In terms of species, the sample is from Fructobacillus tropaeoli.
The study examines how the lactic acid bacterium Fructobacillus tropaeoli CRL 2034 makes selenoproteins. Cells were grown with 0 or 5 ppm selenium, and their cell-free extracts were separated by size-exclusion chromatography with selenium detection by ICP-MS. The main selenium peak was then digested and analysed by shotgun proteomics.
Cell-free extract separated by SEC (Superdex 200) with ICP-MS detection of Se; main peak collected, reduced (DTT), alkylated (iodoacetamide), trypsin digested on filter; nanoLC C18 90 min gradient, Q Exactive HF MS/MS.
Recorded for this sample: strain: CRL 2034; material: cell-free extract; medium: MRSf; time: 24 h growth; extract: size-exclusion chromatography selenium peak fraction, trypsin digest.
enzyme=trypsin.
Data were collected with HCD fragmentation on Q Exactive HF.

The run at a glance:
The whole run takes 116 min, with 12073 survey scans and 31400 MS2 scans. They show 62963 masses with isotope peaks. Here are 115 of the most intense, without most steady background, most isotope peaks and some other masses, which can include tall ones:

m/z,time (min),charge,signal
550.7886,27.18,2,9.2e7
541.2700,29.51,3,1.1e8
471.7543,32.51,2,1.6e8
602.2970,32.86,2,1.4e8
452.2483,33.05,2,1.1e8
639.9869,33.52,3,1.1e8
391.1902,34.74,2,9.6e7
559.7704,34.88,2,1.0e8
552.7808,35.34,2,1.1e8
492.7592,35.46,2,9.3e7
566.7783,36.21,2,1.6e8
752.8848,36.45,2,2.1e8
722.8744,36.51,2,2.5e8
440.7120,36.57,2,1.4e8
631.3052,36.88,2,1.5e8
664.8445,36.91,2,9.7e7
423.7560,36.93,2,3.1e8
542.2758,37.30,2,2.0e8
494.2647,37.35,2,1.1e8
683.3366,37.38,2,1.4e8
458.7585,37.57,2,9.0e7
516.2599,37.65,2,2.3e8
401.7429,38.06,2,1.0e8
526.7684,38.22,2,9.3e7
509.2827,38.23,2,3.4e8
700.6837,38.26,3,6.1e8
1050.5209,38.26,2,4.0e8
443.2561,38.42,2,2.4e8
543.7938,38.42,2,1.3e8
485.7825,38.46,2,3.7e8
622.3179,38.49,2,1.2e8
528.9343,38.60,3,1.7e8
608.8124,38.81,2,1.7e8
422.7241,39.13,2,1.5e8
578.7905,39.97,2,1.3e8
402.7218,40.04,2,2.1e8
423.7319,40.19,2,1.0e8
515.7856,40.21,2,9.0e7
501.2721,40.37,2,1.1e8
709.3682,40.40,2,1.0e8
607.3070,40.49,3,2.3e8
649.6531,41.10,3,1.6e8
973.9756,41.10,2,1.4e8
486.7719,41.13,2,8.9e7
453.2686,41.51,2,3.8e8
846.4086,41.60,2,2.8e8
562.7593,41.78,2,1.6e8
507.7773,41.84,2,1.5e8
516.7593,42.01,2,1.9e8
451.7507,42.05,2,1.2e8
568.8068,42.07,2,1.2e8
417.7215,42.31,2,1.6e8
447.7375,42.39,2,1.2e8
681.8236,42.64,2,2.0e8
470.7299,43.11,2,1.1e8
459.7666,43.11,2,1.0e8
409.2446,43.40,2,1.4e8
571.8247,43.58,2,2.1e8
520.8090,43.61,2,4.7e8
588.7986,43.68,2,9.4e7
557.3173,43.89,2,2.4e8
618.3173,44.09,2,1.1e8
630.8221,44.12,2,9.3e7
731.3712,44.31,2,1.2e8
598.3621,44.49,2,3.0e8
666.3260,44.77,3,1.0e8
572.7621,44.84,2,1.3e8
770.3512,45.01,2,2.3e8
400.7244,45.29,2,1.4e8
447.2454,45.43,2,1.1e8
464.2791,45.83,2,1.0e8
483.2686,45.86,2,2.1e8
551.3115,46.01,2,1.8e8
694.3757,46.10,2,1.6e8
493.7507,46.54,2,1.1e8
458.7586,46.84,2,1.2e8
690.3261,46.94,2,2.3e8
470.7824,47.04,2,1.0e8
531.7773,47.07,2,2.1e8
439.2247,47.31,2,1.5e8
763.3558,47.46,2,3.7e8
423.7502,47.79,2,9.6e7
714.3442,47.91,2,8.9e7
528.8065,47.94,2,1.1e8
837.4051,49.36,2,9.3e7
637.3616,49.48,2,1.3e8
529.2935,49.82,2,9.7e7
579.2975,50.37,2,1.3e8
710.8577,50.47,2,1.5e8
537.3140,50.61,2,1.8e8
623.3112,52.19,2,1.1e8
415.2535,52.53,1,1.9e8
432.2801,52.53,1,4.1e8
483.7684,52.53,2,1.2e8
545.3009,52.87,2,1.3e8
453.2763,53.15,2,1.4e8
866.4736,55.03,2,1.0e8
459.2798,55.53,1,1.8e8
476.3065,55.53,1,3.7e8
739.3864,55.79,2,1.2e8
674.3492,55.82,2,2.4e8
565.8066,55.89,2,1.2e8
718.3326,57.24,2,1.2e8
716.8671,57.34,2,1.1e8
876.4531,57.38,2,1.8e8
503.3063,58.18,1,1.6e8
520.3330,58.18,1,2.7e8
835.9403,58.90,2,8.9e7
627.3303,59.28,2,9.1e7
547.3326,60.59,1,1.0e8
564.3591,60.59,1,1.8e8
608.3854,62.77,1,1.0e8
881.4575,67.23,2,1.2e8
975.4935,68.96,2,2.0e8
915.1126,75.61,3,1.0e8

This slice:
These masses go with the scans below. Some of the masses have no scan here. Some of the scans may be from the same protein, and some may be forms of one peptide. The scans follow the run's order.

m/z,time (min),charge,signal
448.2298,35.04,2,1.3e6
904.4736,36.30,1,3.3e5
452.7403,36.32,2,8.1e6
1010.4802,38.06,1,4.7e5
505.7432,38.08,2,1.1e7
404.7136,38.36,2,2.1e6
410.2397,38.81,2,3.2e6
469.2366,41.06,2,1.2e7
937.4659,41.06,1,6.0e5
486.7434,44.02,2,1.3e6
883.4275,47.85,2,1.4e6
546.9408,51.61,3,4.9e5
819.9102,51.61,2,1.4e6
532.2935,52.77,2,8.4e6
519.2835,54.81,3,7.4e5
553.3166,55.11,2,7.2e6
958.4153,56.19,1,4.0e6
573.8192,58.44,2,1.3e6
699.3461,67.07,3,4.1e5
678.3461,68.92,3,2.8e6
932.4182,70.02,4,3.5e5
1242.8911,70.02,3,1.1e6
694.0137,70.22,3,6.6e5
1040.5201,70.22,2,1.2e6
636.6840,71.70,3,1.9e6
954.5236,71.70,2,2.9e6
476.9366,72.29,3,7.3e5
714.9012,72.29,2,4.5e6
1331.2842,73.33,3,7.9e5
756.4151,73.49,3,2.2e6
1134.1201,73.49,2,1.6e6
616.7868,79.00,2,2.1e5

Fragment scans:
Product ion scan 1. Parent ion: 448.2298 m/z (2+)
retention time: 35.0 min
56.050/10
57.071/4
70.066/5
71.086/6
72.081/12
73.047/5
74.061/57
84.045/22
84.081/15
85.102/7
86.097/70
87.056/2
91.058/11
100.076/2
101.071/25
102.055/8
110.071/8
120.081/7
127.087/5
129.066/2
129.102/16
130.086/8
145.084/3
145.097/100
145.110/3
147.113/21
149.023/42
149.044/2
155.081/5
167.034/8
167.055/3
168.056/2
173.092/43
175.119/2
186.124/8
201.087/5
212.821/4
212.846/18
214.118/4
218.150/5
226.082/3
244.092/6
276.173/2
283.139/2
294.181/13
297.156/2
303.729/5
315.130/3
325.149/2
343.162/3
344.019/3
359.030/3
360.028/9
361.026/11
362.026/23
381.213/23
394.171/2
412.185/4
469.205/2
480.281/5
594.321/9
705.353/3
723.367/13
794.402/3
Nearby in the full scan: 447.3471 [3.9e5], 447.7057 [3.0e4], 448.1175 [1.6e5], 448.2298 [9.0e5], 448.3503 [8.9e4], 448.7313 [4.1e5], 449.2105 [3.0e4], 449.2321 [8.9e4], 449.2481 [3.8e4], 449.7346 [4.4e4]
Annotated peaks:
147.113	y1
294.181	y2
381.213	y3
480.281	y4
594.321	y5
723.367	y6
794.402	y7
173.092	b2
129.102	y1-18
130.086	y1-17
276.173	y2-18
705.353	y6-18
155.081	b2-18
74.061	a1
145.097	a2
186.124	internal NV-28
201.087	internal AE
214.118	internal NV
226.082	internal EN-18
244.092	internal EN
315.130	internal AEN
325.149	internal ENV-18
343.162	internal ENV
72.081	imm. V
84.045	imm. E-18
84.081	imm. K-17
87.056	imm. N
102.055	imm. E
120.081	imm. F
Peptide candidates:
* TAENVSFK | firm

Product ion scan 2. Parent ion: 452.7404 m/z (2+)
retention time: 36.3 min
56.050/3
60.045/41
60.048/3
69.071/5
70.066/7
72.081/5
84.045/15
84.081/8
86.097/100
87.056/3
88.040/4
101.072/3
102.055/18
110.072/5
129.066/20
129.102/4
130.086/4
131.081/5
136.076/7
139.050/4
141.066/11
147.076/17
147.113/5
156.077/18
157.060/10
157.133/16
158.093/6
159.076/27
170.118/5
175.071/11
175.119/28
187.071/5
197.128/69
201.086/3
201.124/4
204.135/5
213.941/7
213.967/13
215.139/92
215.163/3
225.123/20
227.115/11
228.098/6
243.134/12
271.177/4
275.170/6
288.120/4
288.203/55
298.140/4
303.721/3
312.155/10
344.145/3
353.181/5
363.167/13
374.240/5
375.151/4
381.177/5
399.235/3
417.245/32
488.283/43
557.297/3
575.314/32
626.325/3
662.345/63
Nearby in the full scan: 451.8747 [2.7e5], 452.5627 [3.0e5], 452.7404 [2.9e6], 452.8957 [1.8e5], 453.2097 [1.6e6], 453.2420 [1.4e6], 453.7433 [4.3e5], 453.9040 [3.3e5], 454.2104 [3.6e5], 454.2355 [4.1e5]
Annotated peaks:
175.119	y1
288.203	y2
417.245	y3
488.283	y4
575.314	y5
662.345	y6
243.134	b2
158.093	y1-17
271.177	y2-17
399.235	y3-18
225.123	b2-18
312.155	b3-18
102.055	a1
215.139	a2
131.081	internal SA-28
141.066	internal SA-18
147.076	internal SS-28
157.060	internal SS-18
159.076	internal SA
175.071	internal SS
201.086	internal AE
201.124	internal LS
288.120	internal SAE
375.151	internal SSAE
60.045	imm. S
84.045	imm. E-18
86.097	imm. L/I
Peptide candidates:
* ELSSAEIR | firm

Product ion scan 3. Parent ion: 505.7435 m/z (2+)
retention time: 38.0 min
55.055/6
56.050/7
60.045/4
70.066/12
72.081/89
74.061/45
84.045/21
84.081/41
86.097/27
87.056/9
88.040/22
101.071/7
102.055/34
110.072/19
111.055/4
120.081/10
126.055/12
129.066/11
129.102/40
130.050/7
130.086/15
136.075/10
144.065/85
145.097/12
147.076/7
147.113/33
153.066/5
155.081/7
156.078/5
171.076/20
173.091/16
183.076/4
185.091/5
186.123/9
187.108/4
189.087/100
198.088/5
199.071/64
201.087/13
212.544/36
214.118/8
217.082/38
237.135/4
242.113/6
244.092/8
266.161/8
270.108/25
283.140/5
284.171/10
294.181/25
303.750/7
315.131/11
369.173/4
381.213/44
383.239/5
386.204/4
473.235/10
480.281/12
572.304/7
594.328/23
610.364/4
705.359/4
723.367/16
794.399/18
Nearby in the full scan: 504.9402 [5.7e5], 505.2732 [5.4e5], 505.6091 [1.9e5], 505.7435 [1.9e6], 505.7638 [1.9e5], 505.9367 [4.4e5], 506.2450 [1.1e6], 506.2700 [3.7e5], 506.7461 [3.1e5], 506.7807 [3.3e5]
Against scan 1, this peptide measures about 115.03 Da heavier. Recurring here: scan 1's y1, y2, y3, y4, y5, y6 and y7.
Annotated peaks:
147.113	y1
294.181	y2
381.213	y3
480.281	y4
594.328	y5
723.367	y6
794.399	y7
217.082	b2
129.102	y1-18
130.086	y1-17
705.359	y6-18
199.071	b2-18
270.108	b3-18
88.040	a1
189.087	a2
145.097	internal TA-28
155.081	internal TA-18
173.091	internal TA
183.076	internal AE-18
187.108	internal VS
201.087	internal AE
214.118	internal NV
244.092	internal EN
315.131	internal AEN
60.045	imm. S
72.081	imm. V
74.061	imm. T
84.045	imm. E-18
84.081	imm. K-17
87.056	imm. N
102.055	imm. E
120.081	imm. F
Peptide candidates:
* DTAENVSFK | firm
Apparently also in the isolation window: KGSEAVETTNLVHK (3+), giving b2 186.123, y2 284.171, y3 383.239, b5 473.235, b6 572.304, y5 610.364

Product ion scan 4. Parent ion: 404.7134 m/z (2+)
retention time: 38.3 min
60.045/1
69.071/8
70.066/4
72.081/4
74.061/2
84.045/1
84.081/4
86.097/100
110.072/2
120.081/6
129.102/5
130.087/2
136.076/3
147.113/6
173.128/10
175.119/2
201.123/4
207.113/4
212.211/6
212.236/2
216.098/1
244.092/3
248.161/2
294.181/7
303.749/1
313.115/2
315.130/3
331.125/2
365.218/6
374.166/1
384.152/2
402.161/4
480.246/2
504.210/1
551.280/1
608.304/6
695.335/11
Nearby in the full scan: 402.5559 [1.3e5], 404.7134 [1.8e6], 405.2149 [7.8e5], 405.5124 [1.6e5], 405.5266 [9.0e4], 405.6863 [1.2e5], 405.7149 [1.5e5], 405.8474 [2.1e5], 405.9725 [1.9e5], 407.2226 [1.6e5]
Annotated peaks:
147.113	y1
294.181	y2
365.218	y3
480.246	y4
551.280	y5
608.304	y6
695.335	y7
201.123	b2
129.102	y1-18
130.087	y1-17
173.128	a2
216.098	internal SGA
244.092	internal GAD
315.130	internal GADA
331.125	internal SGAD
60.045	imm. S
84.081	imm. K-17
86.097	imm. L/I
120.081	imm. F
Peptide candidates:
* ISGADAFK | firm

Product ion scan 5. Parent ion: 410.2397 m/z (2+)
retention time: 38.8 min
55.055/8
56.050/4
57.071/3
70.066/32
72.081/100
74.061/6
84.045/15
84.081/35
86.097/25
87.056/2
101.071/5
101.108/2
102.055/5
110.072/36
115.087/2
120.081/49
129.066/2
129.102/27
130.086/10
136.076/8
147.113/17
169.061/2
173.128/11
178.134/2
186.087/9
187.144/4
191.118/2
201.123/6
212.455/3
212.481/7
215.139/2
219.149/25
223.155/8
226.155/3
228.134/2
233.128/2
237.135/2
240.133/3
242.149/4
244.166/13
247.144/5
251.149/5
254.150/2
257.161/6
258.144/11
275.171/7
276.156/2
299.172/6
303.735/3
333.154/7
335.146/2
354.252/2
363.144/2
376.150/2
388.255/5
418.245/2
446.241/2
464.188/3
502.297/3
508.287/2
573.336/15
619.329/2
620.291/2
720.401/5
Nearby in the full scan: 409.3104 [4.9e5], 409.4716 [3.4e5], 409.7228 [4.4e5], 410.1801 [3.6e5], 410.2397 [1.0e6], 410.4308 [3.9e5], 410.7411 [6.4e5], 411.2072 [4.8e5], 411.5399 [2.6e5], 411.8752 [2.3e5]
Annotated peaks:
147.113	y1
275.171	y2
388.255	y3
502.297	y4
573.336	y5
720.401	y6
247.144	b2
129.102	y1-18
130.086	y1-17
257.161	y2-18
258.144	y2-17
219.149	a2
186.087	internal AN
228.134	internal NI
242.149	internal IQ
299.172	internal ANI
333.154	internal FAN
446.241	internal FANI
72.081	imm. V
84.045	imm. Q-17
84.081	imm. K-17
86.097	imm. L/I
87.056	imm. N
101.071	imm. Q
101.108	imm. K
120.081	imm. F
Peptide candidates:
* VFANIQK | firm

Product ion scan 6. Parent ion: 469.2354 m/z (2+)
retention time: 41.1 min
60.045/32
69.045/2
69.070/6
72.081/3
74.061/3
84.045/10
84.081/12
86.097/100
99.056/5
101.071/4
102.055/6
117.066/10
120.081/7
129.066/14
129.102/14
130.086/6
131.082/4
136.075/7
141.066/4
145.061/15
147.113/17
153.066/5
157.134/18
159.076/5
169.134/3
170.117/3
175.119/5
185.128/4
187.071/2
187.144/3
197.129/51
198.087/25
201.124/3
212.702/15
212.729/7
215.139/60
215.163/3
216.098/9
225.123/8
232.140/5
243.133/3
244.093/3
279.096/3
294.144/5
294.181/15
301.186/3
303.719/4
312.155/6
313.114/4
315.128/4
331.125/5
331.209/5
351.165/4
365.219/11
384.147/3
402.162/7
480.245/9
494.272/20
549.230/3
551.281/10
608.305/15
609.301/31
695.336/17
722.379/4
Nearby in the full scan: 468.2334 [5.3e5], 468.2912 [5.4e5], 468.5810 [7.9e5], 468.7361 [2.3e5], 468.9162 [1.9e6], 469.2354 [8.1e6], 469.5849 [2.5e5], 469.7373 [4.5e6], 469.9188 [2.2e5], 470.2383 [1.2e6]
Relative to scan 4, this peptide measures about 129.04 Da heavier. Shared peaks include scan 4's y1, y2, y3, y4, y5, y6 and y7.
Annotated peaks:
147.113	y1
294.181	y2
365.219	y3
480.245	y4
551.281	y5
608.305	y6
695.336	y7
243.133	b2
129.102	y1-18
130.086	y1-17
225.123	b2-18
312.155	b3-18
102.055	a1
215.139	a2
101.071	internal GA-28
117.066	internal SG-28
129.066	internal GA
145.061	internal SG
159.076	internal AD-28
187.071	internal AD
198.087	internal SGA-18
201.124	internal IS
216.098	internal SGA
244.093	internal GAD
315.128	internal GADA
331.125	internal SGAD
60.045	imm. S
84.045	imm. E-18
84.081	imm. K-17
86.097	imm. L/I
120.081	imm. F
Peptide candidates:
* EISGADAFK | firm

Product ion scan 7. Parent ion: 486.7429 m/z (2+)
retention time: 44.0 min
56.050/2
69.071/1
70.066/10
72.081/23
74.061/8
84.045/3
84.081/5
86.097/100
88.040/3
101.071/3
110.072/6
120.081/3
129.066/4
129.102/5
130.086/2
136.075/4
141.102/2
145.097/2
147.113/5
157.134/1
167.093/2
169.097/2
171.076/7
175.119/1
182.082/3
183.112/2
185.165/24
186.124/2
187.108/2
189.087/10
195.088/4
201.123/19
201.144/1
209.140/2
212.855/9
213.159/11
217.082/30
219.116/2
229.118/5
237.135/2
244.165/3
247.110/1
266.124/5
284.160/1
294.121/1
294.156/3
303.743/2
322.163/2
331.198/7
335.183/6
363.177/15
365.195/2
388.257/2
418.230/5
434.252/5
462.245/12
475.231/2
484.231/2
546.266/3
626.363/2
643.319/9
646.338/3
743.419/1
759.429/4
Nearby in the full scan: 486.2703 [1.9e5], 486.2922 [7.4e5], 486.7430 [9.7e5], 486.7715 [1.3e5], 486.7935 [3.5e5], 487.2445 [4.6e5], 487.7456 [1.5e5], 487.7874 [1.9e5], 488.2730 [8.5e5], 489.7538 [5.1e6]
Annotated peaks:
182.082	y1
475.231	y4
546.266	y5
643.319	y6
322.163	y6^2+
217.082	b2
74.061	a1
189.087	a2
101.071	internal AG-28
129.066	internal AG
141.102	internal PA-28
167.093	internal GH-28
169.097	internal PA
195.088	internal GH
201.123	internal DL-28
209.140	internal HV-28
229.118	internal DL
237.135	internal HV
266.124	internal AGH
294.156	internal GHV
363.177	internal PAGH
365.195	internal AGHV
462.245	internal PAGHV
70.066	imm. P
72.081	imm. V
86.097	imm. L/I
88.040	imm. D
110.072	imm. H
136.075	imm. Y
Peptide candidates:
* TDLPAGHVY | fair

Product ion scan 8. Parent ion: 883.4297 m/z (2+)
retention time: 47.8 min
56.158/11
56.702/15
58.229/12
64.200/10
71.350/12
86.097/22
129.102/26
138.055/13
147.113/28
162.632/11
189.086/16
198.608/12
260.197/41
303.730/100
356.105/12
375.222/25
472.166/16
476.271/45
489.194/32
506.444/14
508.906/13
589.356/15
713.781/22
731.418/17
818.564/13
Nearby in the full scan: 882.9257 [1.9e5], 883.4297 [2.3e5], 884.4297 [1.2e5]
Annotated peaks:
147.113	y1
260.197	y2
375.222	y3
476.271	y4
589.356	y5
731.418	y7
189.086	b2
489.194	b5
129.102	y1-18
472.166	b5-17
86.097	imm. L/I
Peptide candidates:
* STDNAM(ox)GVQNAALTDLK via the M+1 peak | firm

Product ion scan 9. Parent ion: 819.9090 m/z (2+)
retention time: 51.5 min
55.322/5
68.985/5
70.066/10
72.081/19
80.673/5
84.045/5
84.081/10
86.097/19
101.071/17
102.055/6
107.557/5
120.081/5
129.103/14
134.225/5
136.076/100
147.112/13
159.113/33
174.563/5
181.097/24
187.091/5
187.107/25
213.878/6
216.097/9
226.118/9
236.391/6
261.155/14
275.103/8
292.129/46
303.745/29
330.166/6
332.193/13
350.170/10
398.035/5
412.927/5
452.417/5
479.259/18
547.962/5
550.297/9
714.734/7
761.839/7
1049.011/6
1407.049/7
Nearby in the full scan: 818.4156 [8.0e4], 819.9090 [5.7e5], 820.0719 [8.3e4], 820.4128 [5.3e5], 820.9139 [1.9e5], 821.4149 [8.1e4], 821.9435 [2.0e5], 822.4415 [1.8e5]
Annotated peaks:
147.112	y1
261.155	y2
332.193	y3
479.259	y4
550.297	y5
187.107	b2
350.170	b3
129.103	y1-18
159.113	a2
216.097	internal QS
226.118	internal PQ
292.129	internal YQ
330.166	internal SEL
70.066	imm. P
72.081	imm. V
84.045	imm. E-18
84.081	imm. K-17
86.097	imm. L/I
101.071	imm. Q
102.055	imm. E
120.081	imm. F
136.076	imm. Y
Peptide candidates:
* SVYQSELGPQAFANK | firm

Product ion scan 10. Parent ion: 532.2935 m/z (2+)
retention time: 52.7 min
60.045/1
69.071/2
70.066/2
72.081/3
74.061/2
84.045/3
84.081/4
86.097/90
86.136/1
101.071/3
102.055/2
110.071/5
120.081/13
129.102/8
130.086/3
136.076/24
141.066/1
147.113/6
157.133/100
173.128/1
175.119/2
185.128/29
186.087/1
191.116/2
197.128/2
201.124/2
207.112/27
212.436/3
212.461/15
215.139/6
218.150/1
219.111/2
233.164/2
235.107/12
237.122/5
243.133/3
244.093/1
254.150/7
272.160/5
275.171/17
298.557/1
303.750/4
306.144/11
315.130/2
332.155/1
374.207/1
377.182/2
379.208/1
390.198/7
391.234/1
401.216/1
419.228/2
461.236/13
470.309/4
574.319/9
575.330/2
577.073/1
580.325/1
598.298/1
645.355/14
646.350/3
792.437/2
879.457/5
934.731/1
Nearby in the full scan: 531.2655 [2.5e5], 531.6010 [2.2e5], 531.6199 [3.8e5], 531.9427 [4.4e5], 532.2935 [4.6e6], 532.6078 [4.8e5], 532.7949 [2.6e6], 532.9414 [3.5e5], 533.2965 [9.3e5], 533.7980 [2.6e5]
Annotated peaks:
147.113	y1
218.150	y2
275.171	y3
390.198	y4
461.236	y5
574.319	y6
645.355	y7
879.457	y9
185.128	b2
272.160	b3
419.228	b4
129.102	y1-18
130.086	y1-17
201.124	y2-17
254.150	b3-18
401.216	b4-18
157.133	a2
391.234	a4
191.116	internal FA-28
207.112	internal SF-28
219.111	internal FA
235.107	internal SF
244.093	internal ADG
306.144	internal SFA
315.130	internal ADGA
60.045	imm. S
84.081	imm. K-17
86.097	imm. L/I
120.081	imm. F
Peptide candidates:
* AISFAIADGAK | firm

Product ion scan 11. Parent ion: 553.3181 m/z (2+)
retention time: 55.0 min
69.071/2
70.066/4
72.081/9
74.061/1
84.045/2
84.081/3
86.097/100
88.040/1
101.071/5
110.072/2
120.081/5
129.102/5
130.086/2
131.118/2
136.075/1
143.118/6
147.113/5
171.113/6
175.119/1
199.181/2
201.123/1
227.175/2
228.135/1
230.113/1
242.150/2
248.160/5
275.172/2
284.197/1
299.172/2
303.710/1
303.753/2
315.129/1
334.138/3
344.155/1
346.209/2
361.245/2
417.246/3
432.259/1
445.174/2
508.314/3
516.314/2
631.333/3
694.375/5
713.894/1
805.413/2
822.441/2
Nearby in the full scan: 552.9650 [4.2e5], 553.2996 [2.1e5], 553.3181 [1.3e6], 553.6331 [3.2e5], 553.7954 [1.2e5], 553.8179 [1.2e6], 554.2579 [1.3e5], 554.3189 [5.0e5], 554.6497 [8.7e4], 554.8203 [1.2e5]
Annotated peaks:
147.113	y1
248.160	y2
361.245	y3
508.314	y4
694.375	y6
822.441	y7
171.113	b2
284.197	b3
129.102	y1-18
130.086	y1-17
805.413	y7-17
143.118	a2
242.150	internal IQ
299.172	internal GIQ
315.129	internal QGE
334.138	internal GEF
74.061	imm. T
84.045	imm. E-18
84.081	imm. K-17
86.097	imm. L/I
101.071	imm. Q
120.081	imm. F
Peptide candidates:
* LGIQGEFLTK | firm
Apparently also in the isolation window: IITQNIDDLDVAAGAK (3+), giving b2 227.175, y3 275.172, y4 346.209, y5 417.246, y6 516.314

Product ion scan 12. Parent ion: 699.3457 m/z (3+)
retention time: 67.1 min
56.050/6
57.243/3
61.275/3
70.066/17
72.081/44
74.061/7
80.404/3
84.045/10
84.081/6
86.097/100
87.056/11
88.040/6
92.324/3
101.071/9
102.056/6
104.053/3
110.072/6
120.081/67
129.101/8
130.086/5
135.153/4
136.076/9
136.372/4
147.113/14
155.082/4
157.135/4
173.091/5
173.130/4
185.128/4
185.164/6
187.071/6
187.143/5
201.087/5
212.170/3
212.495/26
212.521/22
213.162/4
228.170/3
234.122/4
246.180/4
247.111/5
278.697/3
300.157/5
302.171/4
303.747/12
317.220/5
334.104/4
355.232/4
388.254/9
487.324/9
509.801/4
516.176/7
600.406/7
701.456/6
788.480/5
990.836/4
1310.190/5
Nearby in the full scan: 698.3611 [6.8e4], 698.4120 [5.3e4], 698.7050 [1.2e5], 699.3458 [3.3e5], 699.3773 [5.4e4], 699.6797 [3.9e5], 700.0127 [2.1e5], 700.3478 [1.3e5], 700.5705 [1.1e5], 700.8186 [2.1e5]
Annotated peaks:
147.113	y1
74.061	y1^2+
246.180	y2
317.220	y3
388.254	y4
487.324	y5
600.406	y6
701.456	y7
788.480	y8
201.087	b2
129.101	y1-18
130.086	y1-17
228.170	y2-18
516.176	b5-18
102.056	a1
173.091	a2
157.135	internal LA-28
185.128	internal LA
185.164	internal VL-28
187.071	internal AD
213.162	internal VL
247.111	internal M(ox)V
300.157	internal LAD
302.171	internal STI
355.232	internal IVAA
72.081	imm. V
84.045	imm. E-18
84.081	imm. K-17
86.097	imm. L/I
87.056	imm. N
88.040	imm. D
104.053	imm. M
120.081	imm. F
Peptide candidates:
* EAADM(ox)VLADDNFSTIVAAVK | good

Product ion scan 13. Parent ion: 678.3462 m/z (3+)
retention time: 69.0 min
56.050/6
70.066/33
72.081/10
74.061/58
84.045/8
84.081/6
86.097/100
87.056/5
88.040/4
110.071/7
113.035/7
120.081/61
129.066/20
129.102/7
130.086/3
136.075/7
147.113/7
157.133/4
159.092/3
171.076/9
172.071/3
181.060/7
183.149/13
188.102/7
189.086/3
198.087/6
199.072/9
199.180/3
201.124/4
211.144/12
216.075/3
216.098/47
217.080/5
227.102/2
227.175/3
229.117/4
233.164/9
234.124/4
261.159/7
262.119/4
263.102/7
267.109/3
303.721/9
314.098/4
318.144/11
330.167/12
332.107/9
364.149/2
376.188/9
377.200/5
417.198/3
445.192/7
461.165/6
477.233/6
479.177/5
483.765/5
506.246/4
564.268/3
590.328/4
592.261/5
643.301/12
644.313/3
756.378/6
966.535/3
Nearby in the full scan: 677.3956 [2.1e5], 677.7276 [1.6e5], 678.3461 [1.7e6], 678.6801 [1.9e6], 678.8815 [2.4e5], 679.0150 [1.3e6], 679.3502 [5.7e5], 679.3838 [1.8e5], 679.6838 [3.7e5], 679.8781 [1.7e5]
Annotated peaks:
147.113	y1
74.061	y1^2+
377.200	y3
506.246	y4
643.301	y5
756.378	y6
966.535	y8
483.765	y8^2+
216.098	b2
129.102	y1-18
130.086	y1-17
198.087	b2-18
199.072	b2-17
461.165	b4-17
188.102	a2
183.149	internal LP-28
189.086	internal DT-28
199.180	internal II-28
201.124	internal DL-28
211.144	internal LP
217.080	internal DT
227.175	internal II
229.117	internal DL
233.164	internal LF-28
234.124	internal NF-28
261.159	internal LF
262.119	internal NF
263.102	internal FD
267.109	internal HE
314.098	internal DTD-18
330.167	internal TDL
332.107	internal DTD
364.149	internal FDT
376.188	internal DLF
445.192	internal DTDL
477.233	internal TDLF
479.177	internal FDTD
590.328	internal PIIHE
70.066	imm. P
84.045	imm. E-18
84.081	imm. K-17
86.097	imm. L/I
87.056	imm. N
88.040	imm. D
110.071	imm. H
120.081	imm. F
Peptide candidates:
* TNFDTDLFLPIIHETEK | good

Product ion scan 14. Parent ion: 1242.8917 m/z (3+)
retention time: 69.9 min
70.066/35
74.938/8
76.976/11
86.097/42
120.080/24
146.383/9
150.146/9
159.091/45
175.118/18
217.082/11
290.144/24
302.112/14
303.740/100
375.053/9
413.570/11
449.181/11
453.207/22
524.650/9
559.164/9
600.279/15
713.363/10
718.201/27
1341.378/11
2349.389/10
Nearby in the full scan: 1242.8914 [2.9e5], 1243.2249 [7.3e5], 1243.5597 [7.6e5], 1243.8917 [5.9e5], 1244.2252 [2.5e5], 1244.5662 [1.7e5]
Annotated peaks:
175.118	y1
290.144	y2
453.207	y3
600.279	y4
713.363	y5
217.082	b2
302.112	internal WD
449.181	internal FWD
70.066	imm. P
86.097	imm. L/I
120.080	imm. F
159.091	imm. W
Peptide candidates:
* TDLPAGHVYEVEDNFWDIGEGPSGPDSEIFYDR | tentative

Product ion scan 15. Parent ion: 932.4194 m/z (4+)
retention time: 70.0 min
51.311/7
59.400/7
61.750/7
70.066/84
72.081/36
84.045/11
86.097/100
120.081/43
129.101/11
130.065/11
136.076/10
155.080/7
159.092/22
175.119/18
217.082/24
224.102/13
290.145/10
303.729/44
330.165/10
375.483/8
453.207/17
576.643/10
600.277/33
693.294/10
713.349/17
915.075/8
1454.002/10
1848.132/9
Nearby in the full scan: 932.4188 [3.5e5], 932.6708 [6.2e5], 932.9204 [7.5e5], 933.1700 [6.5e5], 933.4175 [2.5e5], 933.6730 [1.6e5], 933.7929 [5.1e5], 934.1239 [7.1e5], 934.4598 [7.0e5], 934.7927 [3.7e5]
Annotated peaks:
175.119	y1
290.145	y2
453.207	y3
600.277	y4
217.082	b2
330.165	b3
155.080	internal GP
70.066	imm. P
72.081	imm. V
84.045	imm. E-18
86.097	imm. L/I
120.081	imm. F
136.076	imm. Y
159.092	imm. W
Peptide candidates:
* TDLPAGHVYEVEDNFWDIGEGPSGPDSEIFYDR | tentative

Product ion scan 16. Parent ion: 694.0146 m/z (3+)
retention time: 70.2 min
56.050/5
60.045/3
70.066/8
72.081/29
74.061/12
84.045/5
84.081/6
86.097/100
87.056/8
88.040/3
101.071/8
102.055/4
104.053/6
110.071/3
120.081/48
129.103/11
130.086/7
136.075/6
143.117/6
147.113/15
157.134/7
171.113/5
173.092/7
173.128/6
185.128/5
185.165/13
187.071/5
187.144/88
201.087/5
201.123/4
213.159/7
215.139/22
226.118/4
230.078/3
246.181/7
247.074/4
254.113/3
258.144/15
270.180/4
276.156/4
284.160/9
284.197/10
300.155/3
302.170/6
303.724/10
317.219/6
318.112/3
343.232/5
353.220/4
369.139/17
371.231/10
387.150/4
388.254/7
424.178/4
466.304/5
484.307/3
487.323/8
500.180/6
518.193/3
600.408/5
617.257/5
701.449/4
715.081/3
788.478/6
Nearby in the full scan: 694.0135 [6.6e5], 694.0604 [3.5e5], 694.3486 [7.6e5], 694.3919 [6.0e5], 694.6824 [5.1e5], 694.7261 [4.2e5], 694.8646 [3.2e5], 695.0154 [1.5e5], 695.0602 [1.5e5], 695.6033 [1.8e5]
Relative to scan 12, this peptide measures about 15.99 Da lighter. Recurring here: scan 12's y1^2+, y2, y3, y4, y5, y6, y7 and y8.
Annotated peaks:
147.113	y1
74.061	y1^2+
246.181	y2
317.219	y3
388.254	y4
487.323	y5
600.408	y6
701.449	y7
788.478	y8
201.087	b2
387.150	b4
518.193	b5
617.257	b6
129.103	y1-18
130.086	y1-17
371.231	y4-17
254.113	b3-18
369.139	b4-18
500.180	b5-18
102.055	a1
173.092	a2
143.117	internal VA-28
157.134	internal LA-28
171.113	internal VA
185.128	internal LA
185.165	internal VL-28
187.071	internal AD
187.144	internal TI-28
213.159	internal VL
215.139	internal TI
230.078	internal DN
247.074	internal DM
284.160	internal STI-18
284.197	internal VLA
300.155	internal LAD
302.170	internal STI
318.112	internal ADM
60.045	imm. S
72.081	imm. V
84.045	imm. E-18
84.081	imm. K-17
86.097	imm. L/I
87.056	imm. N
88.040	imm. D
104.053	imm. M
120.081	imm. F
Peptide candidates:
* EAADMVLADDNFSTIVAAVK | firm

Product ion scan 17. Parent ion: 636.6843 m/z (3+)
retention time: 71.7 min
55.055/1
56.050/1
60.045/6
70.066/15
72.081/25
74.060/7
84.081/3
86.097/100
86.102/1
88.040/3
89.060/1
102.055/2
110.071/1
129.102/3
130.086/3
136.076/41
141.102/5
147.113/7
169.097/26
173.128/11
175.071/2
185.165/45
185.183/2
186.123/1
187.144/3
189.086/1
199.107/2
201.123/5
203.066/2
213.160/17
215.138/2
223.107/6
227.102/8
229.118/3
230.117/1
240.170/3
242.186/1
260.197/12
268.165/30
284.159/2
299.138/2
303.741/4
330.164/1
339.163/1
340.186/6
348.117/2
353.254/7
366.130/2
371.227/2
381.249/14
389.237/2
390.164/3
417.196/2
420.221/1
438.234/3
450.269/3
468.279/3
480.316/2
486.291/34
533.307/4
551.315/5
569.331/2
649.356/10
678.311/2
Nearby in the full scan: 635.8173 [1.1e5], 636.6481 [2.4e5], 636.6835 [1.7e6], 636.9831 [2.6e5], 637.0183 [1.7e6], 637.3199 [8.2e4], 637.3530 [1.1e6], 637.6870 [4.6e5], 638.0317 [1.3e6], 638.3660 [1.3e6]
Annotated peaks:
147.113	y1
74.060	y1^2+
260.197	y2
389.237	y3
486.291	y4
649.356	y5
213.160	b2
381.249	b4
480.316	b5
129.102	y1-18
130.086	y1-17
242.186	y2-18
371.227	y3-18
468.279	y4-18
185.165	a2
353.254	a4
141.102	internal PA-28
169.097	internal PA
173.128	internal IS-28
175.071	internal DS-28
187.144	internal TL-28
189.086	internal ST
199.107	internal PE-28
201.123	internal IS
203.066	internal DS
215.138	internal TL
227.102	internal PE
229.118	internal LD
268.165	internal VPA
330.164	internal TLD
340.186	internal PEL
348.117	internal DSY-18
366.130	internal DSY
390.164	internal YPE
417.196	internal STLD
569.331	internal PAVIST
60.045	imm. S
70.066	imm. P
72.081	imm. V
84.081	imm. K-17
86.097	imm. L/I
88.040	imm. D
102.055	imm. E
136.076	imm. Y
Peptide candidates:
* LVPAVISTLDSYYPELK | firm

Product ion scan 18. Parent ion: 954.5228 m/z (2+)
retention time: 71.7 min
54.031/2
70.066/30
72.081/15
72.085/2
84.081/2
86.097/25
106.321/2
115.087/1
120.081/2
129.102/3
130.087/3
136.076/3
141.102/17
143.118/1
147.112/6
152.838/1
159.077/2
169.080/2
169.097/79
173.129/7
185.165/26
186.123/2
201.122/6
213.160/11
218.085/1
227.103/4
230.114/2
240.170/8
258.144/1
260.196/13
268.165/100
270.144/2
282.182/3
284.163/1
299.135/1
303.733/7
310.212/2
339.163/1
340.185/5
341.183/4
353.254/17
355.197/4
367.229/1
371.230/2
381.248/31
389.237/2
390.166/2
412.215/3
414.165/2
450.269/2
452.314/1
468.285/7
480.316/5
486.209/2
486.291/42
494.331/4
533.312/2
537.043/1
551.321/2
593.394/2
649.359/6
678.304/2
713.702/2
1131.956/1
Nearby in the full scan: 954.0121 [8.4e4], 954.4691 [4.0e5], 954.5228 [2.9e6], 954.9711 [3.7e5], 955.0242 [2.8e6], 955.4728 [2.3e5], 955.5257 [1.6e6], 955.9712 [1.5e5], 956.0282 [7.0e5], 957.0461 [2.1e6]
Same neutral mass as scan 17, at another charge and at about the same time. Recurring here: that scan's b2, b4, b5, y1, y2, y3, y4 and y5.
Annotated peaks:
147.112	y1
260.196	y2
389.237	y3
486.291	y4
649.359	y5
213.160	b2
310.212	b3
381.248	b4
480.316	b5
593.394	b6
129.102	y1-18
130.087	y1-17
371.230	y3-18
468.285	y4-18
185.165	a2
353.254	a4
141.102	internal PA-28
169.097	internal PA
173.129	internal IS-28
201.122	internal IS
227.103	internal PE
268.165	internal VPA
340.185	internal PEL
390.166	internal YPE
414.165	internal SYY
70.066	imm. P
72.081	imm. V
84.081	imm. K-17
86.097	imm. L/I
136.076	imm. Y
Peptide candidates:
* LVPAVISTLDSYYPELK | firm

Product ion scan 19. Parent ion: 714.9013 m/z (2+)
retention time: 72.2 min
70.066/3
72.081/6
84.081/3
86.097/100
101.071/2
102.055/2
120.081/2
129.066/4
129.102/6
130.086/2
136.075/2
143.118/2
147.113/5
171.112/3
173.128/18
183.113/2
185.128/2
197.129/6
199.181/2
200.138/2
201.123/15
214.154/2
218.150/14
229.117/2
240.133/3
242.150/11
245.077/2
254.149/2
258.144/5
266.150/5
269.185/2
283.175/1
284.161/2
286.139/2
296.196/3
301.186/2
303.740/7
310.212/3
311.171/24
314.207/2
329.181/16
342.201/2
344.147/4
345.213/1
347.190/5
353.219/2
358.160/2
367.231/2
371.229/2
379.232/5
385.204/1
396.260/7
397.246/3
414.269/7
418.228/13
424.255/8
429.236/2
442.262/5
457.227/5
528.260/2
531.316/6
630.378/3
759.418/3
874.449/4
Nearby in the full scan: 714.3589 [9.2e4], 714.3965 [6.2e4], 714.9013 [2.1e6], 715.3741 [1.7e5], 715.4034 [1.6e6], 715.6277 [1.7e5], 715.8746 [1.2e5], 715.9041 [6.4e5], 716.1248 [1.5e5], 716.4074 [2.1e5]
Annotated peaks:
147.113	y1
218.150	y2
347.190	y3
418.228	y4
531.316	y5
630.378	y6
759.418	y7
874.449	y8
129.066	b2
242.150	b3
329.181	b4
442.262	b5
129.102	y1-18
130.086	y1-17
200.138	y2-18
201.123	y2-17
311.171	b4-18
424.255	b5-18
101.071	a2
214.154	a3
301.186	a4
414.269	a5
143.118	internal GL-28
171.112	internal GL
185.128	internal IA
229.117	internal LD
240.133	internal GLS-18
245.077	internal DE
258.144	internal GLS
296.196	internal LSL-18
314.207	internal LSL
342.201	internal LLD
344.147	internal DEV
358.160	internal LDE
371.229	internal GLSL
385.204	internal IAEA
429.236	internal SLLD
457.227	internal LDEV
72.081	imm. V
84.081	imm. K-17
86.097	imm. L/I
102.055	imm. E
Peptide candidates:
* AGLSLLDEVIAEAK | firm

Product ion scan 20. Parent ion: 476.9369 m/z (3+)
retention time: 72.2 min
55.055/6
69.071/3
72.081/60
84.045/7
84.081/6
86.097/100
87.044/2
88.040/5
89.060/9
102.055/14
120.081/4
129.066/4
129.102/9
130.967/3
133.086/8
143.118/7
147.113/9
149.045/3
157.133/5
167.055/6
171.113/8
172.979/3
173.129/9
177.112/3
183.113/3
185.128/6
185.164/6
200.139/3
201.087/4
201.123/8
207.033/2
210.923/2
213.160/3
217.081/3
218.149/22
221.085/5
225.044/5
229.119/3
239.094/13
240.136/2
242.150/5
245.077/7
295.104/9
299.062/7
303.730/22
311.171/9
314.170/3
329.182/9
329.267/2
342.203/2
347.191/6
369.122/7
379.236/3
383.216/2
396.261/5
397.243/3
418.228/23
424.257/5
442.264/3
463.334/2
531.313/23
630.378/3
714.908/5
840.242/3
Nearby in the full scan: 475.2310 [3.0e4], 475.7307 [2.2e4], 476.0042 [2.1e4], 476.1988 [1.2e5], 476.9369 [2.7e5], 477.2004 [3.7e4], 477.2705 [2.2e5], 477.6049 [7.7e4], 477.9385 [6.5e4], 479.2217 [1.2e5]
Same neutral mass as scan 19, in a different charge state and at about the same time. Shared peaks include that scan's b4, b5, y1, y2, y3, y4, y5 and y6.
Annotated peaks:
147.113	y1
218.149	y2
347.191	y3
418.228	y4
531.313	y5
630.378	y6
129.066	b2
242.150	b3
329.182	b4
442.264	b5
129.102	y1-18
200.139	y2-18
201.123	y2-17
311.171	b4-18
424.257	b5-18
143.118	internal GL-28
157.133	internal IA-28
171.113	internal GL
185.128	internal IA
185.164	internal VI-28
201.087	internal AE
213.160	internal VI
217.081	internal DE-28
229.119	internal LD
245.077	internal DE
314.170	internal IAE
342.203	internal LLD
72.081	imm. V
84.045	imm. E-18
84.081	imm. K-17
86.097	imm. L/I
88.040	imm. D
102.055	imm. E
Peptide candidates:
* AGLSLLDEVIAEAK | firm

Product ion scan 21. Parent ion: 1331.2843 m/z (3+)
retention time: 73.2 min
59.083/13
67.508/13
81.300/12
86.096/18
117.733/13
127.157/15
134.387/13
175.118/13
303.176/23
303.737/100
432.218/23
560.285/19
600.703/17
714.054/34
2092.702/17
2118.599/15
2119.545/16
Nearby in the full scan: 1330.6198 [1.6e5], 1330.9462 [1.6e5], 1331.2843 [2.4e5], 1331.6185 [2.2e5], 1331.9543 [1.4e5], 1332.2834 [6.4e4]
Annotated peaks:
175.118	y1
303.176	y2
432.218	y3
560.285	y4
86.096	imm. L/I
Peptide candidates:
* LSDTYGFPVELTEEQAEDAGLSVDMAGYQEALQEQR via the M+2 peak | tentative

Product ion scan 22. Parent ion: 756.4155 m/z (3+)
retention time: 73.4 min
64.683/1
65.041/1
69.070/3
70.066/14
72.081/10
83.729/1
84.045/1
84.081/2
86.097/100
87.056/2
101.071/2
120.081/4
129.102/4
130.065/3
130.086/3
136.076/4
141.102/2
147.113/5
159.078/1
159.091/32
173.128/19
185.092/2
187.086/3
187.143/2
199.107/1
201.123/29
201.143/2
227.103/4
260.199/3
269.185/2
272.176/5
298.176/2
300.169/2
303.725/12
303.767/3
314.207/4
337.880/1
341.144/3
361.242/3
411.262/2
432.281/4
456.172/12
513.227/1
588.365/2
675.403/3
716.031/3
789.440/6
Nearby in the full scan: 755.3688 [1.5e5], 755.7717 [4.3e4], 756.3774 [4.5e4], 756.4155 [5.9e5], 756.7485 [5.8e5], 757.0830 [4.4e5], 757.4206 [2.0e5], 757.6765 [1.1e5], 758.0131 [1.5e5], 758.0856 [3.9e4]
Annotated peaks:
147.113	y1
260.199	y2
361.242	y3
432.281	y4
588.365	y6
675.403	y7
789.440	y8
201.123	b2
314.207	b3
411.262	b4
129.102	y1-18
130.086	y1-17
173.128	a2
185.092	internal PS
199.107	internal PE-28
227.103	internal PE
272.176	internal LW-28
298.176	internal PSL
300.169	internal LW
341.144	internal PEN
456.172	internal PEND
70.066	imm. P
72.081	imm. V
84.045	imm. E-18
84.081	imm. K-17
86.097	imm. L/I
87.056	imm. N
159.091	imm. W
Peptide candidates:
* SLIPENDPSLLWINSGVATLK | firm

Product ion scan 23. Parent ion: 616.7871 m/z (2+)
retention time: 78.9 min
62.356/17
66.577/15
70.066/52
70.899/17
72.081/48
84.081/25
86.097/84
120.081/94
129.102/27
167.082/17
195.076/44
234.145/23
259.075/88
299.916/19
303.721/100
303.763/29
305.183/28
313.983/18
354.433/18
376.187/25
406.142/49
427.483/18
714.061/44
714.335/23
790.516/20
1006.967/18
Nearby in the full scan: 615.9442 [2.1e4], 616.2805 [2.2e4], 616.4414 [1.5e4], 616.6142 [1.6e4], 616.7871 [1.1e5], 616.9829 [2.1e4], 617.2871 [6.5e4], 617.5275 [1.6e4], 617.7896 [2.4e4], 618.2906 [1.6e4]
Annotated peaks:
234.145	y2
305.183	y3
714.335	y6
259.075	b2
406.142	b3
129.102	y1-18
195.076	b2-64
376.187	internal FLD
84.081	imm. K-17
86.097	imm. L/I
120.081	imm. F
Peptide candidates:
* (pyro)-QM(ox)FLDFFASK | firm

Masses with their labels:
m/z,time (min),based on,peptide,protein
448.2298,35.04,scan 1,TAENVSFK,alaS
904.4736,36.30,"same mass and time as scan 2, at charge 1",ELSSAEIR,alaS
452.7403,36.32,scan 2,ELSSAEIR,alaS
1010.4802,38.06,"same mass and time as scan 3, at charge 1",DTAENVSFK,alaS
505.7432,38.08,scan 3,DTAENVSFK,alaS
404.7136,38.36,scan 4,ISGADAFK,alaS
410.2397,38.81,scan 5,VFANIQK,pacL
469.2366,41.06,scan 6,EISGADAFK,alaS
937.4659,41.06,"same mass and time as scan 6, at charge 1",EISGADAFK,alaS
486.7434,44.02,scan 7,TDLPAGHVY (uncertain),"alaS, if the peptide is right"
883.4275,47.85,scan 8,STDNAM(ox)GVQNAALTDLK via the M+1 peak,alaS
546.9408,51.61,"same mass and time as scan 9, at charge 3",SVYQSELGPQAFANK,pacL
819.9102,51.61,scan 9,SVYQSELGPQAFANK,pacL
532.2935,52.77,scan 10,AISFAIADGAK,alaS
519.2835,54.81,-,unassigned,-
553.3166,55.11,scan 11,LGIQGEFLTK,alaS
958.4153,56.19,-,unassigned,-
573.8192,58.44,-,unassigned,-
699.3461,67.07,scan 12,EAADM(ox)VLADDNFSTIVAAVK,pacL
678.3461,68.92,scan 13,TNFDTDLFLPIIHETEK,alaS
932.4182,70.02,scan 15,TDLPAGHVYEVEDNFWDIGEGPSGPDSEIFYDR (uncertain),"alaS, if the peptide is right"
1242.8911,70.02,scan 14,TDLPAGHVYEVEDNFWDIGEGPSGPDSEIFYDR (uncertain),"alaS, if the peptide is right"
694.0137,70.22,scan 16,EAADMVLADDNFSTIVAAVK,pacL
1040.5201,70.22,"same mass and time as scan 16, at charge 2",EAADMVLADDNFSTIVAAVK,pacL
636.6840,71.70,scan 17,LVPAVISTLDSYYPELK,alaS
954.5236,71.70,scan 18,LVPAVISTLDSYYPELK,alaS
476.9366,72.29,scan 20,AGLSLLDEVIAEAK,alaS
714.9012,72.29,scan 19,AGLSLLDEVIAEAK,alaS
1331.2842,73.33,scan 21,LSDTYGFPVELTEEQAEDAGLSVDMAGYQEALQEQR via the M+2 peak (uncertain),"alaS, if the peptide is right"
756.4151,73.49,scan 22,SLIPENDPSLLWINSGVATLK,alaS
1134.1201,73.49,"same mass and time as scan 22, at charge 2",SLIPENDPSLLWINSGVATLK,alaS
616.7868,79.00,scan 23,(pyro)-QM(ox)FLDFFASK,alaS

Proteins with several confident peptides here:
- Scans 1, 2, 3, 4, 6, 8, 10, 11, 13, 17, 18, 19, 20, 22 and 23: 13 peptides of Alanine--tRNA ligase (alaS, A0ABM9MYZ5). These scans cover residues 3-20, 29-49, 248-264, 276-284, 292-302, 326-352, 375-388, 394-402 and 446-462 of its 893 residues. Scans 7, 14, 15 and 21 may belong here too.
- Scans 5, 9, 12 and 16: 3 peptides of P-type Ca(2+) transporter (pacL, A0A3F3H4F5). These scans cover residues 652-671, 676-682 and 814-828 of its 892 residues.